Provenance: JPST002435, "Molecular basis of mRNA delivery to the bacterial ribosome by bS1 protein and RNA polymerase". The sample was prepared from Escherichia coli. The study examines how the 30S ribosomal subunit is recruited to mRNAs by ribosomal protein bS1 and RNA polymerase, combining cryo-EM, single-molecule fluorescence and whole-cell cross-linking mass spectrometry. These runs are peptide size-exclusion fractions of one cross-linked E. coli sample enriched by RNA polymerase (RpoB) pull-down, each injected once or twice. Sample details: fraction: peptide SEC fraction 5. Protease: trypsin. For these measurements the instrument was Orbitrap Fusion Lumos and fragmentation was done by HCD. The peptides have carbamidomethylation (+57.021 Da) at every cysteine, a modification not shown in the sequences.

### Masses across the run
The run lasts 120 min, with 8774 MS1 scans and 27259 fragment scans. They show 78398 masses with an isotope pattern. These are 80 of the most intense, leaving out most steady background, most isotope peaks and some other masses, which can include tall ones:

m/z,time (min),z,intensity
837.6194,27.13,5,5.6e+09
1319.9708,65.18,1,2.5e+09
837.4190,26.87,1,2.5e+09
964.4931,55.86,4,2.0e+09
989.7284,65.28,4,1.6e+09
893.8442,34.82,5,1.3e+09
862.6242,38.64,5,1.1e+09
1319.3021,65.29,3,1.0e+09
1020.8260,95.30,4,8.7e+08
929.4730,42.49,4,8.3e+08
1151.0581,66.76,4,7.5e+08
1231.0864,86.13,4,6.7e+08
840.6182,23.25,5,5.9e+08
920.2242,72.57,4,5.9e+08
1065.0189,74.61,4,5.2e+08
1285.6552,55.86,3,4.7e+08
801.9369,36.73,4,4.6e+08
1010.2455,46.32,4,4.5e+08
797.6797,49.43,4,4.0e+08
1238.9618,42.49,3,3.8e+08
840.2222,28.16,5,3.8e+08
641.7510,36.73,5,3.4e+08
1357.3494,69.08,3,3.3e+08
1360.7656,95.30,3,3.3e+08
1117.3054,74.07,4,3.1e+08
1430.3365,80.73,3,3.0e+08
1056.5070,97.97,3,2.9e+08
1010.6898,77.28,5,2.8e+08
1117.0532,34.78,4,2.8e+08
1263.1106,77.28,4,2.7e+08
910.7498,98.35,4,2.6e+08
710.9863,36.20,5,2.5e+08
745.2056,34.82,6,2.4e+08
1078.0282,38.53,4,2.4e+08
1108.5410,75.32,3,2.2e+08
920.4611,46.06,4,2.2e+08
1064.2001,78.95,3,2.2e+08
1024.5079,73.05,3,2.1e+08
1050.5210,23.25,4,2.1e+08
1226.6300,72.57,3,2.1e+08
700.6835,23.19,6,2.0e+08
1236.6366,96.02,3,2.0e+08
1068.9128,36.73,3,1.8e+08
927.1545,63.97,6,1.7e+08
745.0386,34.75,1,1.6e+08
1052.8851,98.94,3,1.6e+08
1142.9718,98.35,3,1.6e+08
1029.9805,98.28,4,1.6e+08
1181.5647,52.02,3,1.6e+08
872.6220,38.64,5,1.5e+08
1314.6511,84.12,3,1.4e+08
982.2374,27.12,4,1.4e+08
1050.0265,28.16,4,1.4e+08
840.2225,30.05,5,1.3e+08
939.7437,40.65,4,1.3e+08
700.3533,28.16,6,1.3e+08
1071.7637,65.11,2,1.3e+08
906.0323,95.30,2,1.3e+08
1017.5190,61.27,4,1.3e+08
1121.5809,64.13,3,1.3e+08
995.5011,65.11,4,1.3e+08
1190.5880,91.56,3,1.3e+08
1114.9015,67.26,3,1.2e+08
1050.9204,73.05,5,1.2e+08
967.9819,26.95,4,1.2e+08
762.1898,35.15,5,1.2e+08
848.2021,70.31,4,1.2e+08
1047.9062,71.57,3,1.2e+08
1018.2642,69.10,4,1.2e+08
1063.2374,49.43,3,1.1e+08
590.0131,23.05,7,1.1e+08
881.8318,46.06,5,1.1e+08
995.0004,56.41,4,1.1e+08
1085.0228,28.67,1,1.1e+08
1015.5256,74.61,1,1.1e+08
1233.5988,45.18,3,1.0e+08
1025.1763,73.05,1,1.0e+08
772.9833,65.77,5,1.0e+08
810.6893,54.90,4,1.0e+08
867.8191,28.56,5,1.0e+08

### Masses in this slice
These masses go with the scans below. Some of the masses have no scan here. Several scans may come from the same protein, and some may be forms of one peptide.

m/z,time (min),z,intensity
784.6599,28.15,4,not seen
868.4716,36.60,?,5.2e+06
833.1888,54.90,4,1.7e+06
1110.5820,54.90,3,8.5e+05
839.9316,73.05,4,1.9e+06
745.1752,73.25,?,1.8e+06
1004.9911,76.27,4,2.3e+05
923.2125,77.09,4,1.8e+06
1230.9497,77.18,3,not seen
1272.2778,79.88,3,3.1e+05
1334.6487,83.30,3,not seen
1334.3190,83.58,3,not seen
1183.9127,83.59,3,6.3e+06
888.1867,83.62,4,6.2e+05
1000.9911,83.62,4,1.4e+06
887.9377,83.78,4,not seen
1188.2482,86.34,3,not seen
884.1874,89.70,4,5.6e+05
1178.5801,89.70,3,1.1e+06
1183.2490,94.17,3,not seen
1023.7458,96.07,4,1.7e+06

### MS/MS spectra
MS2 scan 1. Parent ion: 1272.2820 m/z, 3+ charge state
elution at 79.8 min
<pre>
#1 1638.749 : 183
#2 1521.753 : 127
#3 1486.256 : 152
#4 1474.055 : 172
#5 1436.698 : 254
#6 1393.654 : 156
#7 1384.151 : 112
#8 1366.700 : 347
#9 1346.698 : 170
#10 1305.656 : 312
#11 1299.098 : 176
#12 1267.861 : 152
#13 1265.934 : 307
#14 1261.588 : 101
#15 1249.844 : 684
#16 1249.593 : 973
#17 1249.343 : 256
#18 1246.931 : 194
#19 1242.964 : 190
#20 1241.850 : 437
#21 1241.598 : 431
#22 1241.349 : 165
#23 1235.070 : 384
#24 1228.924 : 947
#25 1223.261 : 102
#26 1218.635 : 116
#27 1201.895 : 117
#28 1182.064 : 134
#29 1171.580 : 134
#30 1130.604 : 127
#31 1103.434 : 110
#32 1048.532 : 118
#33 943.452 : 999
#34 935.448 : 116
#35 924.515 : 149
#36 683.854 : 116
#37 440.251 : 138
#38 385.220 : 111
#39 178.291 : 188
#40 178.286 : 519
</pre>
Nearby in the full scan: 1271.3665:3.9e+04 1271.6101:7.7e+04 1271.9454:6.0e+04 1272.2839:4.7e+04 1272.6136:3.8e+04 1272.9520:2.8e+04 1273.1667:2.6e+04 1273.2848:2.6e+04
Ions assigned: y8 = 943.452; y12 = 1366.700; y12^2 = 683.854; y21^2 = 1235.070; y22^2 +Q = 1299.098; y24^2 +GL = 1384.151; b9 = 935.448; b10 +L = 1048.532; b12 +GL = 1218.635; b13 +Q = 1346.698
Proposed peptides:
  YIADSNSALLGLQPEDWLDM[Oxidation]AEPVNIPGTSYQYK 0.60
From: 4-alpha-glucanotransferase (malQ, P15977), if the peptide is right

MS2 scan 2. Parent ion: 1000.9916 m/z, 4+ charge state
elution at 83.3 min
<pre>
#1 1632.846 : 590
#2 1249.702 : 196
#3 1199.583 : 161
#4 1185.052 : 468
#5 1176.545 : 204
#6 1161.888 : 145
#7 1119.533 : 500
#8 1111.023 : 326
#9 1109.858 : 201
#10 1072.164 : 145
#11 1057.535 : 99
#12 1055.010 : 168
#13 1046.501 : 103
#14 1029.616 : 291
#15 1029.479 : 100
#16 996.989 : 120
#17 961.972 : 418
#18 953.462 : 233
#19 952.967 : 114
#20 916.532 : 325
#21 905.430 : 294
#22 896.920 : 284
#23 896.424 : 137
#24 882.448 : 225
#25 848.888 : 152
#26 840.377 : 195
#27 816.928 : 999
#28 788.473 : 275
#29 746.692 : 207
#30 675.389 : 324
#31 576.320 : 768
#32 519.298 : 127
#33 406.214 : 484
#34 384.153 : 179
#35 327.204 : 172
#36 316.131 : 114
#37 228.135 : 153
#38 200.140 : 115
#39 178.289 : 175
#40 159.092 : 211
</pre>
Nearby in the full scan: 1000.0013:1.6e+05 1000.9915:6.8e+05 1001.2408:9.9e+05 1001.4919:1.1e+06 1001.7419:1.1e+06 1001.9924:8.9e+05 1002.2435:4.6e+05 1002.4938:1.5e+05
Ions assigned: y3 +MQK = 406.214; y4 +I = 519.298; y5 +G = 576.320; y6 +V = 675.389; y7 +L = 788.473; y8 +Q = 916.532; y9 +L = 1029.616; y11 +GY = 1249.702; y15 = 1632.846; y15^2 = 816.928; y16^2 +M = 882.448; b2 +QV = 228.135; b3 +V = 327.204; b14^2 = 848.888; b15^2 +L = 905.430; b16^2 +L = 961.972; b17^2 +W = 1055.010; b18^2 +E = 1119.533; b18^3 = 746.692; b19^2 +M = 1185.052; b14-NH3^2 = 840.377; b15-H2O^2 = 896.424; b15-NH3^2 = 896.920; b16-H2O^2 = 952.967; b16-NH3^2 = 953.462; b17-NH3^2 = 1046.501; b18-NH3^2 = 1111.023; b19-NH3^2 = 1176.545; a2 = 200.140; internal WE = 316.131; internal PGND = 384.153; imm. W = 159.092
Proposed peptides:
  QVVPDYEHLHDAYELLWEMPGNDGYLQLVGIMQK 0.99
From: Ribonucleoside-diphosphate reductase 1 subunit alpha (nrdA, P00452)

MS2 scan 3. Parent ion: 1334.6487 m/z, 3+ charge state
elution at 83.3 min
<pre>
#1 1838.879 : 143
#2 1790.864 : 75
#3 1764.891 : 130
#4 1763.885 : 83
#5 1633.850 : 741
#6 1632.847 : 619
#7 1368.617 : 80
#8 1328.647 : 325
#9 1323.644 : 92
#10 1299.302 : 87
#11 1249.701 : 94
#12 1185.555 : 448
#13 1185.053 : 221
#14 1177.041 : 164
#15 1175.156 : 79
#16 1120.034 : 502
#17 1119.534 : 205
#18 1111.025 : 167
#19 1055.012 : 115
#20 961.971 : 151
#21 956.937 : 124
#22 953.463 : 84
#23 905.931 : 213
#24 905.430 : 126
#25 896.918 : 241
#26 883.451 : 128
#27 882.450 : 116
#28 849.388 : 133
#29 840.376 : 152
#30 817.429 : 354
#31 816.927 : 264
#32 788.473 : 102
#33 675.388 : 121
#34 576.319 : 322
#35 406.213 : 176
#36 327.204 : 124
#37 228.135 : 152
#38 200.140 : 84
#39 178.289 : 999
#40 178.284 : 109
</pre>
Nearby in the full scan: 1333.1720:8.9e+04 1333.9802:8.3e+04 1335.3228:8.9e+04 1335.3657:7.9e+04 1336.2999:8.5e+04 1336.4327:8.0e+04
Ions assigned: y3 +MQK = 406.213; y5 +GI = 576.319; y6 +V = 675.388; y7 +L = 788.473; y11 = 1249.701; y15 = 1632.847; y15^2 = 816.927; y16 +M = 1763.885; y16^2 = 882.450; b2 +QV = 228.135; b3 +V = 327.204; b15^2 = 905.430; b16^2 +L = 961.971; b17^2 +W = 1055.012; b18^2 +E = 1119.534; b19^2 +M = 1185.053; b14-NH3^2 = 840.376; b15-NH3^2 = 896.918; b16-NH3^2 = 953.463; b18-NH3^2 = 1111.025; a2 = 200.140; precursor-NH3^3 = 1328.647; y15^2 13C = 817.429; b15^2 13C = 905.931; b18^2 13C = 1120.034; b19^2 13C = 1185.555; y15 13C = 1633.850; y16 13C = 1764.891
Proposed peptides:
  QVVPDYEHLHDAYELLWEMPGNDGYLQLVGIMQK at M+1 0.90
From: Ribonucleoside-diphosphate reductase 1 subunit alpha (nrdA, P00452)

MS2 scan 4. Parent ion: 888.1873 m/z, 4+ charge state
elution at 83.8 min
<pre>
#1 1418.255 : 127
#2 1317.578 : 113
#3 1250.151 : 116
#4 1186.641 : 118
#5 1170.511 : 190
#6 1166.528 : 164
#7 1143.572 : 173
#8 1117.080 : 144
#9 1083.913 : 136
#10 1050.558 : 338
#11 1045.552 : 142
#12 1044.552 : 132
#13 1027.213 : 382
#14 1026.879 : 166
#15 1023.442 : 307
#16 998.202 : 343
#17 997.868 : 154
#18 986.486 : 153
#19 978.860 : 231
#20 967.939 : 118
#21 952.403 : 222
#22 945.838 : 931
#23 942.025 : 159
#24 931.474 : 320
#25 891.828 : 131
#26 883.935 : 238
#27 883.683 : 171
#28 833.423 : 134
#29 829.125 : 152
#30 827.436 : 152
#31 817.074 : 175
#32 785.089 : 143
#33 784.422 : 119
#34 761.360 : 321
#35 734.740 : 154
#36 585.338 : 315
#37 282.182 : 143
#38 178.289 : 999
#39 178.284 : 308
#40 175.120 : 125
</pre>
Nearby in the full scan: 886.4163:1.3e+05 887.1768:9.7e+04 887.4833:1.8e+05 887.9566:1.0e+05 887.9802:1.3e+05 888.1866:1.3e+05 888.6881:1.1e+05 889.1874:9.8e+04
Ions assigned: y1 +R = 175.120; y5 = 585.338; y7 +TM[Oxidation] = 833.423; y18^2 = 986.486; precursor-H2O^4 = 883.683; precursor-NH3^4 = 883.935
Proposed peptides:
  MGFIEDVETIMAQIPEGHQTALFSATM[Oxidation]PEAIR 0.60
  LLKGEDITLFSPSDVPGLYDAFFADQEEFER at M+1 0.15
From: ATP-dependent RNA helicase DeaD (deaD, Q8XA87), if the peptide is right

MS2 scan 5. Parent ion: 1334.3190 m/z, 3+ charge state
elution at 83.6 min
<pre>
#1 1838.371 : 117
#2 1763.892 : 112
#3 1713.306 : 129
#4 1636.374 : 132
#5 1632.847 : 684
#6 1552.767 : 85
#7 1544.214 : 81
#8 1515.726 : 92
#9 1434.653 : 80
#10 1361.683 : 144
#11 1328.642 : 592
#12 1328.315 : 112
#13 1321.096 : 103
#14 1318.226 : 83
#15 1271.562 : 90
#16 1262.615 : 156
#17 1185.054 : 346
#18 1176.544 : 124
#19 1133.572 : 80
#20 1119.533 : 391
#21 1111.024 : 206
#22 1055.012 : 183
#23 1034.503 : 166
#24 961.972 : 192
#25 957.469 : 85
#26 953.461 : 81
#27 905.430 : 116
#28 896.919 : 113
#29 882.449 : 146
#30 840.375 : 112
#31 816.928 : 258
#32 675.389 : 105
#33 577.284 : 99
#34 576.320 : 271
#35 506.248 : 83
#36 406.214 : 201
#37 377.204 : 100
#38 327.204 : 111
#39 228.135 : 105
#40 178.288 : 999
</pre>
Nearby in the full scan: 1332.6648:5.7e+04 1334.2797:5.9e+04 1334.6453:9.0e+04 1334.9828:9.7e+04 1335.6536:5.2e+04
The same neutral mass as scan 2, in a different charge state and at about the same time. Shared peaks include that scan's b18^2, b19^2, y3, y5, y6, y15, y15^2 and y16^2.
Ions assigned: y3 +MQK = 406.214; y5 +GI = 576.320; y6 +V = 675.389; y15 = 1632.847; y15^2 = 816.928; y16 +M = 1763.892; y16^2 = 882.449; b2 +QV = 228.135; b3 +V = 327.204; b15^2 = 905.430; b16^2 +L = 961.972; b17^2 +W = 1055.012; b18^2 +E = 1119.533; b19^2 +M = 1185.054; b29^2 = 1713.306; b14-NH3^2 = 840.375; b15-NH3^2 = 896.919; b16-NH3^2 = 953.461; b18-NH3^2 = 1111.024; b19-NH3^2 = 1176.544; precursor-H2O^3 = 1328.315; precursor-NH3^3 = 1328.642
Proposed peptides:
  QVVPDYEHLHDAYELLWEMPGNDGYLQLVGIMQK 0.90
From: Ribonucleoside-diphosphate reductase 1 subunit alpha (nrdA, P00452)

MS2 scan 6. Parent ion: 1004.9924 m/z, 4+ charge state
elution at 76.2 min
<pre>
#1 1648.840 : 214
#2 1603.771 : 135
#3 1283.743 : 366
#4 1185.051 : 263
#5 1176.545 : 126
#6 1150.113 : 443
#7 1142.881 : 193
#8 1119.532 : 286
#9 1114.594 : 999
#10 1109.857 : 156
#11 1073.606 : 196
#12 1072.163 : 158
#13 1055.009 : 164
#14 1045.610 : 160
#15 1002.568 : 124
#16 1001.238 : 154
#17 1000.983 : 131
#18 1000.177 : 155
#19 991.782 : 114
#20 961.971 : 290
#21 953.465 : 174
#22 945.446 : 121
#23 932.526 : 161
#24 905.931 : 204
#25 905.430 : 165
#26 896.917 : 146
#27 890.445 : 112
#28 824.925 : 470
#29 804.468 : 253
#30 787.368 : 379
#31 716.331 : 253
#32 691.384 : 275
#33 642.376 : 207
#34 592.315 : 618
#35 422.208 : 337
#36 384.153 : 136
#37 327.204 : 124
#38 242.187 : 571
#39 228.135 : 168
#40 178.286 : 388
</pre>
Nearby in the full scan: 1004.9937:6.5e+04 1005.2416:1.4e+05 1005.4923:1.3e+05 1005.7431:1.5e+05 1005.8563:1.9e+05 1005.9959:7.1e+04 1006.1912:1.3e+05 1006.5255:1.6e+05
Compared with scan 2, the neutral mass is about 16.00 Da heavier. Shared peaks include scan 2's b2, b3, b15^2, b16^2, b17^2, b18^2 and b19^2. Moved by the same mass: that scan's y3 to 422.208, y5 to 592.315, y6 to 691.384, y7 to 804.468, y8 to 932.526.
Ions assigned: y3 +M[Oxidation]QK = 422.208; y5 +GI = 592.315; y6 +V = 691.384; y7 +L = 804.468; y8 +Q = 932.526; y9 +L = 1045.610; y15 = 1648.840; y15^2 = 824.925; y16^2 +M = 890.445; b2 +QV = 228.135; b3 +V = 327.204; b15^2 = 905.430; b16^2 +L = 961.971; b17^2 +W = 1055.009; b18^2 +E = 1119.532; b19^2 +M = 1185.051; b15-NH3^2 = 896.917; b16-NH3^2 = 953.465; b19-NH3^2 = 1176.545; internal PGND = 384.153; b15^2 13C = 905.931
Proposed peptides:
  QVVPDYEHLHDAYELLWEMPGNDGYLQLVGIM[Oxidation]QK 0.90
From: Ribonucleoside-diphosphate reductase 1 subunit alpha (nrdA, P00452)

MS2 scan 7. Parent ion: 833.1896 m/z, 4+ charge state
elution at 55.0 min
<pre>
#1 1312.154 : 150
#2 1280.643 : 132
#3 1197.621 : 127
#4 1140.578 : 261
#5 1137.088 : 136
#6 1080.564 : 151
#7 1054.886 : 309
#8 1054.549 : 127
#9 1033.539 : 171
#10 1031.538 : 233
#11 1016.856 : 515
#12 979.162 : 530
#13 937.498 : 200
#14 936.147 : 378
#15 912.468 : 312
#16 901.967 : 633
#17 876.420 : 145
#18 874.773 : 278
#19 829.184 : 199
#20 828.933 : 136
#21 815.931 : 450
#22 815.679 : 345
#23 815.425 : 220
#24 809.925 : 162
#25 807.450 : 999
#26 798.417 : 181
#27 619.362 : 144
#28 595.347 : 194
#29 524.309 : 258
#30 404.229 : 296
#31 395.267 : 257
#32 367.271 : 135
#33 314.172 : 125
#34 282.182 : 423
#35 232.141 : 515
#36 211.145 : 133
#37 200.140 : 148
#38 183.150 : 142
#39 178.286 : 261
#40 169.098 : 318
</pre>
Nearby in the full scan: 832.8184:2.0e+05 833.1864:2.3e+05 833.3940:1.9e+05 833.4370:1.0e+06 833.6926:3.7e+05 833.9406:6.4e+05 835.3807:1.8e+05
Ions assigned: y2 +GR = 232.141; y7 = 807.450; y7^2 = 404.229; y9 +CI = 1080.564; y11 +AE = 1280.643; y14^2 +PIQ = 809.925; y16^2 +PS = 901.967; y20^2 = 1140.578; y21^3 +L = 798.417; y23^3 +ND = 874.773; y24^3 +L = 912.468; y25^3 +A = 936.147; y26^3 +E = 979.162; y27^3 +L = 1016.856; y28^3 +I = 1054.549; y29^4 +P = 815.425; b2 +AP = 169.098; b3 +I = 282.182; b4 +L = 395.267; b5 +E = 524.309; b6 +A = 595.347; b9 +LND = 937.498; b28^3 = 1033.539; a4 = 367.271; precursor-NH3^4 = 828.933; internal PI-CO = 183.150; internal PI = 211.145; internal LEA = 314.172; y29^4 13C = 815.679; y29^4 13C2 = 815.931; precursor-NH3^4 13C = 829.184; y28^3 13C = 1054.886
Proposed peptides:
  APILEALNDLGYEKPSPIQAECIPHLLN[Deamidated]GR 0.90
From: ATP-dependent RNA helicase DeaD (deaD, Q8XA87)

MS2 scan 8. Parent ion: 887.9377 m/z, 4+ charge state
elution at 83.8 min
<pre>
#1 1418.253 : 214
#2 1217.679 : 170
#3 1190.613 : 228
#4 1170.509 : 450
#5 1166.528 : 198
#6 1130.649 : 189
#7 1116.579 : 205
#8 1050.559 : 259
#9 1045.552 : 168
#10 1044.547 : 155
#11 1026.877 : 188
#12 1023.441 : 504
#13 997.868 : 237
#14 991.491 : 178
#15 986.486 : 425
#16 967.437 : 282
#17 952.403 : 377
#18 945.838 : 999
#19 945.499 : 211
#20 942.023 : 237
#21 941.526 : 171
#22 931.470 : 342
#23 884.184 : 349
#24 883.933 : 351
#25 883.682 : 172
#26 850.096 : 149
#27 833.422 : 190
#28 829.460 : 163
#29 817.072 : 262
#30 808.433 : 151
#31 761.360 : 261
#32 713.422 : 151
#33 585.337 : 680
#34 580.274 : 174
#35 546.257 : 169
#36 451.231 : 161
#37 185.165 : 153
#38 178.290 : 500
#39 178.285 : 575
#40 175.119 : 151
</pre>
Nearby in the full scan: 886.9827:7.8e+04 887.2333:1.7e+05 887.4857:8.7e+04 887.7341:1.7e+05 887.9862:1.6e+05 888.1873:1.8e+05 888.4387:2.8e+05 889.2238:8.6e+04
Ions assigned: y1 +R = 175.119; y3 +FE = 451.231; y4 +E = 580.274; y7 +DQE = 952.403; y8 +A = 1023.441; y9 +F = 1170.509; y16^2 = 967.437; y20^2 = 1166.528; b10 = 1130.649; b11 +S = 1217.679; b15^2 = 808.433; b18^2 +PGL = 942.023; b21^2 +YDA = 1116.579; precursor-NH3^4 = 883.682; internal PGLYD = 546.257; precursor-NH3^4 13C = 883.933; precursor-NH3^4 13C2 = 884.184
Proposed peptides:
  LLKGEDITLFSPSDVPGLYDAFFADQEEFER 0.90
From: Ribonucleoside-diphosphate reductase 1 subunit alpha (nrdA, P00452)

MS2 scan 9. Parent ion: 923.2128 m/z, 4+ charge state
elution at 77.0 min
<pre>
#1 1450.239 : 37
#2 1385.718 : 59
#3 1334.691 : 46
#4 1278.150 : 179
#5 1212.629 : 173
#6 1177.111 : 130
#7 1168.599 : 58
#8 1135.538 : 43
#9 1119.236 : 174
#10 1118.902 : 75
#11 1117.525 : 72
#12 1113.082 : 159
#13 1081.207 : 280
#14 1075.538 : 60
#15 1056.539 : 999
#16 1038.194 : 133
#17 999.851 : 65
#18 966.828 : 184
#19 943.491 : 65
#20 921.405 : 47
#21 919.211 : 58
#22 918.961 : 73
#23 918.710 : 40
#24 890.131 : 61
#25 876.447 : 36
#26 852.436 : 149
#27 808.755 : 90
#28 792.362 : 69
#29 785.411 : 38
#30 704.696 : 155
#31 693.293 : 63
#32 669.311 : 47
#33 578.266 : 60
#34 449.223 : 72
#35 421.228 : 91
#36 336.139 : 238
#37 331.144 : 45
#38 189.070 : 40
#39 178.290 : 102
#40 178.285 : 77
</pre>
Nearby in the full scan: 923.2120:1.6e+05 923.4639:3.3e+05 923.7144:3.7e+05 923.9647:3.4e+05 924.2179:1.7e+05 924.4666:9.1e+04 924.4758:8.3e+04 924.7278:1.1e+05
Ions assigned: y17^2 = 943.491; y19^2 +PE = 1056.539; y19^3 = 704.696; y20^2 +I = 1113.082; y21^2 +Q = 1177.111; y22^2 +A = 1212.629; y22^3 = 808.755; y23^2 +M = 1278.150; y23^3 = 852.436; y24^2 +I = 1334.691; y24^3 = 890.131; y26^3 +ET = 966.828; y27^3 +V = 999.851; y28^3 +D = 1038.194; y29^3 +E = 1081.207; y30^3 +I = 1118.902; b2 +MG = 189.070; b3 +F = 336.139; b4 +I = 449.223; b5 +E = 578.266; b6 +D = 693.293; b7 +V = 792.362; b8 +E = 921.405; b10 +TI = 1135.538; y21-NH3^2 = 1168.599; b10-H2O = 1117.525; a4 = 421.228; precursor-H2O^4 = 918.710; precursor-NH3^4 = 918.961; internal MAQ = 331.144; precursor-NH3^4 13C = 919.211; y30^3 13C = 1119.236
Proposed peptides:
  MGFIEDVETIMAQIPEGHQTALFSATMPEAIRR 0.90
From: ATP-dependent RNA helicase DeaD (deaD, Q8XA87)

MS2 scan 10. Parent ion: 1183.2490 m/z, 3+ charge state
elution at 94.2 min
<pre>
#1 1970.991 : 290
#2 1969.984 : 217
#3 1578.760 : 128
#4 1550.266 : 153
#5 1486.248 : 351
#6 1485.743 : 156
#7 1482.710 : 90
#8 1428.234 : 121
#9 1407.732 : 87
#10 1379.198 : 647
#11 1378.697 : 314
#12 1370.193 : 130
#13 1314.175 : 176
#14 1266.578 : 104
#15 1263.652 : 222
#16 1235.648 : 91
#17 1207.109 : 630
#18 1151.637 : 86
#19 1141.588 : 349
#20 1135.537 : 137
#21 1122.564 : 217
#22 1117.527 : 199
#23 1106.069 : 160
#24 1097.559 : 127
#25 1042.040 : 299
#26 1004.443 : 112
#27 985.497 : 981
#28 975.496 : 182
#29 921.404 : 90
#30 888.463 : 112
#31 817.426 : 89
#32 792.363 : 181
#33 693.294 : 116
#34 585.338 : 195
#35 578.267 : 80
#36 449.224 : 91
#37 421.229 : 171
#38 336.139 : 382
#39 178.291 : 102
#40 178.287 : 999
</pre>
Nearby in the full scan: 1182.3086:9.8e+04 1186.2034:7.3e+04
Relative to scan 9, the neutral mass is about 142.10 Da lighter. The peaks in common include scan 9's b3, b4, b5, b6, b7, b8 and b10. Moved by the same mass, divided by the ion's charge: scan 9's y19^2 to 985.497 (y18^2 here), y20^2 to 1042.040 (y19^2 here), y21^2 to 1106.069 (y20^2 here), y22^2 to 1141.588 (y21^2 here), y23^2 to 1207.109 (y22^2 here).
Ions assigned: y5 = 585.338; y7 +TM = 817.426; y8 +A = 888.463; y9 +S = 975.496; y10 +F = 1122.564; y11 +L = 1235.648; y13 +TA = 1407.732; y18 = 1969.984; y18^2 = 985.497; y19^2 +I = 1042.040; y20^2 +Q = 1106.069; y21^2 +A = 1141.588; y22^2 +M = 1207.109; y23^2 +I = 1263.652; y24^2 +T = 1314.175; y25^2 +E = 1378.697; y26^2 +V = 1428.234; y27^2 +D = 1485.743; y28^2 +E = 1550.266; b3 +MGF = 336.139; b4 +I = 449.224; b5 +E = 578.267; b6 +D = 693.294; b7 +V = 792.363; b8 +E = 921.404; b10 +TI = 1135.537; b11 +M = 1266.578; b14 +AQI = 1578.760; y20-NH3^2 = 1097.559; y25-NH3^2 = 1370.193; b9-H2O = 1004.443; b10-H2O = 1117.527; a4 = 421.229; y25^2 13C = 1379.198; y27^2 13C = 1486.248; y18 13C = 1970.991
Proposed peptides:
  MGFIEDVETIMAQIPE[Methyl]GHQTALFSATMPEAIR 0.85
From: ATP-dependent RNA helicase DeaD (deaD, Q8XA87)

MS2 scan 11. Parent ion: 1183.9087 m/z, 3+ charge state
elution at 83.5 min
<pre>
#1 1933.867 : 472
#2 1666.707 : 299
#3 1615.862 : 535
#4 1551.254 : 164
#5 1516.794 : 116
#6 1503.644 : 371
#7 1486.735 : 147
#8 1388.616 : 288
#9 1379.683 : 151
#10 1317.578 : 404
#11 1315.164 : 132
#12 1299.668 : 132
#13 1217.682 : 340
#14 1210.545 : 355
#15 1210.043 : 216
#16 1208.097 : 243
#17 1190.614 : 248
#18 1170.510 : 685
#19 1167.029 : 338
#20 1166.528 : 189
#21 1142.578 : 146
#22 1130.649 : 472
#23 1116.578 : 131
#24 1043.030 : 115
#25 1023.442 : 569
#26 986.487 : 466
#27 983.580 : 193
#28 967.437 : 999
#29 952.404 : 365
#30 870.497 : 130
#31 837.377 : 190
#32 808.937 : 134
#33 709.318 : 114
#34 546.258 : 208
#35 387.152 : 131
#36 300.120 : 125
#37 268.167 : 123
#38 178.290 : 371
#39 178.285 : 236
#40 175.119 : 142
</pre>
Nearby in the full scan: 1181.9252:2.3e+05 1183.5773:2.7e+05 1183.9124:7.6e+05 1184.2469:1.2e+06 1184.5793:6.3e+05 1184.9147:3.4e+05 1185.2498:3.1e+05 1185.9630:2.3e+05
Ions assigned: y1 +R = 175.119; y5 = 709.318; y6 +Q = 837.377; y7 +D = 952.404; y8 +A = 1023.442; y9 +F = 1170.510; y10 +F = 1317.578; y11 +A = 1388.616; y12 +D = 1503.644; y13 +Y = 1666.707; y16 +PGL = 1933.867; y16^2 = 967.437; y20^2 = 1166.528; y21^2 +S = 1210.043; b8 = 870.497; b9 +L = 983.580; b10 +F = 1130.649; b11 +S = 1217.682; b14 +PSD = 1516.794; b15 +V = 1615.862; b21^2 = 1116.578; internal PGL = 268.167; internal PSD = 300.120; internal QEE = 387.152; internal PGLYD = 546.258; y20^2 13C = 1167.029; y21^2 13C = 1210.545
Proposed peptides:
  LLKGEDITLFSPSDVPGLYDAFFADQEEFER at M+1 0.90
From: Ribonucleoside-diphosphate reductase 1 subunit alpha (nrdA, P00452)

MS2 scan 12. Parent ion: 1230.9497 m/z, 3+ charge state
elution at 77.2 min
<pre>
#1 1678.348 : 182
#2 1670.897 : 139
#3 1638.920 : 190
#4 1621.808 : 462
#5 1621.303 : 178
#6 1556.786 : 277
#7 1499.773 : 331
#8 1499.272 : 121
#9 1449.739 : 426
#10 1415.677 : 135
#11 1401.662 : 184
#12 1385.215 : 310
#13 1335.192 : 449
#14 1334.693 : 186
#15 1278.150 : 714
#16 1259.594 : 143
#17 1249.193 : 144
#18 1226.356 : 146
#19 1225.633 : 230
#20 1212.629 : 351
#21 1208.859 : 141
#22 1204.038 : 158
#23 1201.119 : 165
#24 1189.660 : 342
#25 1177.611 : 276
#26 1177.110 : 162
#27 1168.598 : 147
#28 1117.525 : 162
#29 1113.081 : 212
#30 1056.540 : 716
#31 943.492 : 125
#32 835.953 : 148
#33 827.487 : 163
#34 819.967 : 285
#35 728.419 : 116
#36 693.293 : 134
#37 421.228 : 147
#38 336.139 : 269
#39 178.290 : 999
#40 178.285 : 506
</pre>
Ions assigned: y17^2 = 943.492; y19^2 +PE = 1056.540; y20^2 +I = 1113.081; y21^2 +Q = 1177.110; y22^2 +A = 1212.629; y23^2 +M = 1278.150; y24^2 +I = 1334.693; y25^2 +T = 1385.215; y26^2 +E = 1449.739; y27^2 +V = 1499.272; y28^2 +D = 1556.786; y29^2 +E = 1621.303; b3 +MGF = 336.139; b6 +IED = 693.293; y21-NH3^2 = 1168.598; b10-H2O = 1117.525; y21^2 13C = 1177.611; y24^2 13C = 1335.192; y27^2 13C = 1499.773; y29^2 13C = 1621.808
Proposed peptides:
  MGFIEDVETIMAQIPEGHQTALFSATMPEAIRR at M+1 0.90
From: ATP-dependent RNA helicase DeaD (deaD, Q8XA87)

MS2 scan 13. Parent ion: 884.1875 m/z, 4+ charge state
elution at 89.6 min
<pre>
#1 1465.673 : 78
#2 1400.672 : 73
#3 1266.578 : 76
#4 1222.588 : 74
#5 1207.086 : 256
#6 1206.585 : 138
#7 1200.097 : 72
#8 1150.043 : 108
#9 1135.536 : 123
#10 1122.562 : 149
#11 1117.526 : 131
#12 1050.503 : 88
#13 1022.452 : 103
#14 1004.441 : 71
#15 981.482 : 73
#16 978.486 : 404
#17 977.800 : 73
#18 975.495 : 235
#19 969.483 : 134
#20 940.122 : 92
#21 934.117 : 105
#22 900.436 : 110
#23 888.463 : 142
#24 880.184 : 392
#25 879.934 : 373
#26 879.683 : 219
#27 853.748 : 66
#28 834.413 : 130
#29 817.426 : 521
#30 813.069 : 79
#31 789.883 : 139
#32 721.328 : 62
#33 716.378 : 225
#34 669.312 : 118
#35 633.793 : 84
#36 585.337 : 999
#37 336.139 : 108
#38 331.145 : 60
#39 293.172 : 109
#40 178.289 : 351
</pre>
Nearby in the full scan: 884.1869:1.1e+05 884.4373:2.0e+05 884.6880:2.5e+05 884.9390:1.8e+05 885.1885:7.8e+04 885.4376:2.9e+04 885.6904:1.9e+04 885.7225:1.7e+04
Against scan 10, the neutral mass is about 14.00 Da lighter. Recurring here: that scan's b3, b10, b11, y5, y7, y8, y9 and y10. Shifted by that mass, divided by the ion's charge: that scan's y18^2 to 978.486, y22^2 to 1200.097.
Ions assigned: y5 = 585.337; y5^2 = 293.172; y6 +M = 716.378; y7 +T = 817.426; y8 +A = 888.463; y9 +S = 975.495; y10 +F = 1122.562; y18^2 = 978.486; y22^2 = 1200.097; b3 +MGF = 336.139; b9 = 1022.452; b10 +I = 1135.536; b11 +M = 1266.578; b13 +AQ = 1465.673; b21^2 = 1150.043; b22^2 +L = 1206.585; y18-H2O^2 = 969.483; b9-H2O = 1004.441; b10-H2O = 1117.526; b26-H2O^2 = 1400.672; precursor-H2O^4 = 879.683; precursor-NH3^4 = 879.934; internal MAQ = 331.145; precursor-NH3^4 13C = 880.184; b22^2 13C = 1207.086
Proposed peptides:
  MGFIEDVETIMAQIPEGHQTALFSATMPEAIR 0.90
From: ATP-dependent RNA helicase DeaD (deaD, Q8XA87)

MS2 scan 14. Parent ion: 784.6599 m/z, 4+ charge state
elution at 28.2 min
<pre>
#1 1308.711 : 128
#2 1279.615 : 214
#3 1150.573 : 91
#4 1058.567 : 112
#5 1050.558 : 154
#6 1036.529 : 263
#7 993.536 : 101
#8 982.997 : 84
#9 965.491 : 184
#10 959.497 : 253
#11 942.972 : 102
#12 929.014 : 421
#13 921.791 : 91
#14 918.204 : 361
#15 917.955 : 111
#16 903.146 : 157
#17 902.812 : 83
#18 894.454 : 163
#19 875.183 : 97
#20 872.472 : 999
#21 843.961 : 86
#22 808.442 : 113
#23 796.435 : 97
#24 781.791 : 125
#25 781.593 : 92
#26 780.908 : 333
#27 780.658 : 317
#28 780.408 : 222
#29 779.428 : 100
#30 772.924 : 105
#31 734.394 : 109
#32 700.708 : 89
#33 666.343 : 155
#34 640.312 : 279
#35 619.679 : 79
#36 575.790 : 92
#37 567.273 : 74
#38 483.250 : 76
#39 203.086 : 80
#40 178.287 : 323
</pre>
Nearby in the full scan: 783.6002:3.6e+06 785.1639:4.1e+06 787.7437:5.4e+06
Ions assigned: y8 = 796.435; y9 +Y = 959.497; y10 +V = 1058.567; y12 +HL = 1308.711; y14^2 +HV = 772.924; y15^2 +A = 808.442; y16^2 +A = 843.961; y17^2 +G = 872.472; y18^2 +L = 929.014; y18^3 = 619.679; y19^2 +E = 993.536; y20^2 +N = 1050.558; y20^3 = 700.708; y26^3 = 902.812; b2 +AM = 203.086; b5 +VQH = 567.273; b6 +V = 666.343; b7 +I = 779.428; b8 +D = 894.454; b9 +A = 965.491; b9^2 = 483.250; b10 +A = 1036.529; b11 +N = 1150.573; b11^2 = 575.790; b12 +E = 1279.615; b12^2 = 640.312; b19^2 = 982.997; b27^3 = 921.791; precursor-NH3^4 = 780.408; precursor-NH3^4 13C = 780.658; precursor-NH3^4 13C2 = 780.908; y26^3 13C = 903.146
Proposed peptides:
  AMVQHVIDAANELGAAHVHLVYGHGGDLLK 0.99
From: Bifunctional protein GlmU (glmU, P0ACC8)

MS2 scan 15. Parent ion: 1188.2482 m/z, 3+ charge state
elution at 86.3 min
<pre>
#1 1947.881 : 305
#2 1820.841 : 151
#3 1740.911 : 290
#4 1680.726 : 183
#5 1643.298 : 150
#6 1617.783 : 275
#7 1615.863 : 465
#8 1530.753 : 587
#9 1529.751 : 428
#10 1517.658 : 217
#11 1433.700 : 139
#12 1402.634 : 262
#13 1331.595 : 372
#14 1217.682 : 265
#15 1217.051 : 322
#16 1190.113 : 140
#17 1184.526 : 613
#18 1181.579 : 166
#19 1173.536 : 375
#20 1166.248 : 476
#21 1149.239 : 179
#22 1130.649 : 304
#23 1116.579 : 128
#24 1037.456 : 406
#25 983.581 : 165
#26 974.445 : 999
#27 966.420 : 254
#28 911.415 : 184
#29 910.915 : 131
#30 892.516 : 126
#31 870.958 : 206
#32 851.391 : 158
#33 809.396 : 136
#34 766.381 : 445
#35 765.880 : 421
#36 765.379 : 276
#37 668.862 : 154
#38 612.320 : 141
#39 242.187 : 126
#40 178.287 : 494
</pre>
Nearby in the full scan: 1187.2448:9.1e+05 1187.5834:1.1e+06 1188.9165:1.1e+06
Ions assigned: y6 = 851.391; y7 +D = 966.420; y8 +A = 1037.456; y9 +F = 1184.526; y10 +F = 1331.595; y11 +A = 1402.634; y12 +D = 1517.658; y13 +Y = 1680.726; y16 +PGL = 1947.881; y16^2 = 974.445; y20^2 = 1173.536; y21^2 +S = 1217.051; b9 = 983.581; b10 +F = 1130.649; b11 +S = 1217.682; b15 = 1615.863; b21^2 = 1116.579; b22^2 +F = 1190.113; internal LK = 242.187
Proposed peptides:
  LLKGEDITLFSPSDVPGLYDAFFADQEEFE[Methyl]R 0.10
  LLKGEDITLFSPSDVPGLYDAFFADQE[Methyl]EFER 0.10
  LLKGEDITLFSPSDVPGLYDAFFADQEE[Methyl]FER 0.10
From: Ribonucleoside-diphosphate reductase 1 subunit alpha (nrdA, P00452), if the peptide is right

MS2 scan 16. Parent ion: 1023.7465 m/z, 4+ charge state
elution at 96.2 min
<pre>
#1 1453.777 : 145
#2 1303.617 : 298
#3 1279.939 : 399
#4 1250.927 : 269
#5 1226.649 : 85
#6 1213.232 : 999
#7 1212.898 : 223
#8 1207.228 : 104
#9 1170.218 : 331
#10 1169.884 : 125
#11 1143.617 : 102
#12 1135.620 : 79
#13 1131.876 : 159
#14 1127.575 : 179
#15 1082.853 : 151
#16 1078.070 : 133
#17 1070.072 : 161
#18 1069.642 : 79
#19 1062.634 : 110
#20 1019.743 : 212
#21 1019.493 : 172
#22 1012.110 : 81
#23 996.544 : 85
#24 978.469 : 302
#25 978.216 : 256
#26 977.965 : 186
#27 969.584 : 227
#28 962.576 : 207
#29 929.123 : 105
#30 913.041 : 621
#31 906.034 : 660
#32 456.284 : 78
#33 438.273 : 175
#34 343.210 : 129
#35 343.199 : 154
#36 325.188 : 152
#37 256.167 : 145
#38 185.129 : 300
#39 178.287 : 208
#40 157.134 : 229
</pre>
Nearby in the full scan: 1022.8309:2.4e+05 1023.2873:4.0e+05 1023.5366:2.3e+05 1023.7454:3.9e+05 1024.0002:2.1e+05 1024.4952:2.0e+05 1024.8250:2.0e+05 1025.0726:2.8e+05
Ions assigned: y3 +PAR = 343.210; y9 = 996.544; y10 +M = 1127.575; y11 +V = 1226.649; y14 +GGL = 1453.777; y32^3 = 1169.884; b2 +AL = 185.129; b3 +A = 256.167; b4 +S = 343.199; b5 +I = 456.284; b34^3 = 1212.898; b4-H2O = 325.188; b5-H2O = 438.273; a2 = 157.134; precursor-NH3^4 = 1019.493; precursor-NH3^4 13C = 1019.743; y32^3 13C = 1170.218
Proposed peptides:
  ALASIEDFNEAFGTHFSDEEVDTIGGLVMQAFGHLPAR 0.90
From: Magnesium and cobalt efflux protein CorC (corC, P0AE80)

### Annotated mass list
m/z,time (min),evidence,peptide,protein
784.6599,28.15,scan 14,AMVQHVIDAANELGAAHVHLVYGHGGDLLK,glmU
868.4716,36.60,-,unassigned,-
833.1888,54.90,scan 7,APILEALNDLGYEKPSPIQAECIPHLLN[Deamidated]GR,deaD
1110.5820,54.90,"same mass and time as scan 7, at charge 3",APILEALNDLGYEKPSPIQAECIPHLLN[Deamidated]GR,deaD
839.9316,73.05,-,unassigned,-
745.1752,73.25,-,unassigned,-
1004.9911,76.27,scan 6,QVVPDYEHLHDAYELLWEMPGNDGYLQLVGIM[Oxidation]QK,nrdA
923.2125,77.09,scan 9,MGFIEDVETIMAQIPEGHQTALFSATMPEAIRR,deaD
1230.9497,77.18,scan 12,MGFIEDVETIMAQIPEGHQTALFSATMPEAIRR at M+1,deaD
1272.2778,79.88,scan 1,YIADSNSALLGLQPEDWLDM[Oxidation]AEPVNIPGTSYQYK (uncertain),"malQ, if the peptide is right"
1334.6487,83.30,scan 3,QVVPDYEHLHDAYELLWEMPGNDGYLQLVGIMQK at M+1,nrdA
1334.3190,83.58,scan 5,QVVPDYEHLHDAYELLWEMPGNDGYLQLVGIMQK,nrdA
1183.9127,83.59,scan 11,LLKGEDITLFSPSDVPGLYDAFFADQEEFER at M+1,nrdA
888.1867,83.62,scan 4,MGFIEDVETIMAQIPEGHQTALFSATM[Oxidation]PEAIR (uncertain),"deaD, if the peptide is right"
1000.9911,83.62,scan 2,QVVPDYEHLHDAYELLWEMPGNDGYLQLVGIMQK,nrdA
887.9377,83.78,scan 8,LLKGEDITLFSPSDVPGLYDAFFADQEEFER,nrdA
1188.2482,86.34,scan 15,LLKGEDITLFSPSDVPGLYDAFFADQEEFE[Methyl]R (only a guess),"nrdA, if the peptide is right"
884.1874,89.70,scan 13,MGFIEDVETIMAQIPEGHQTALFSATMPEAIR,deaD
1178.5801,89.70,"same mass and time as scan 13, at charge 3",MGFIEDVETIMAQIPEGHQTALFSATMPEAIR,deaD
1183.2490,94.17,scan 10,MGFIEDVETIMAQIPE[Methyl]GHQTALFSATMPEAIR,deaD
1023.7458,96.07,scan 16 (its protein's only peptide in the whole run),ALASIEDFNEAFGTHFSDEEVDTIGGLVMQAFGHLPAR,corC (rests on one peptide)

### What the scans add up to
- Scans 2, 3, 5, 6, 8 and 11: 2 peptides of Ribonucleoside-diphosphate reductase 1 subunit alpha (nrdA, P00452). These scans cover residues 347-377 and 654-687 of its 761 residues. Scan 15 may belong here too.
- Scans 7, 9, 10, 12 and 13: 3 peptides of ATP-dependent RNA helicase DeaD (deaD, Q8XA87). These scans cover residues 15-44 and 164-196 of its 629 residues. Scan 4 may belong here too.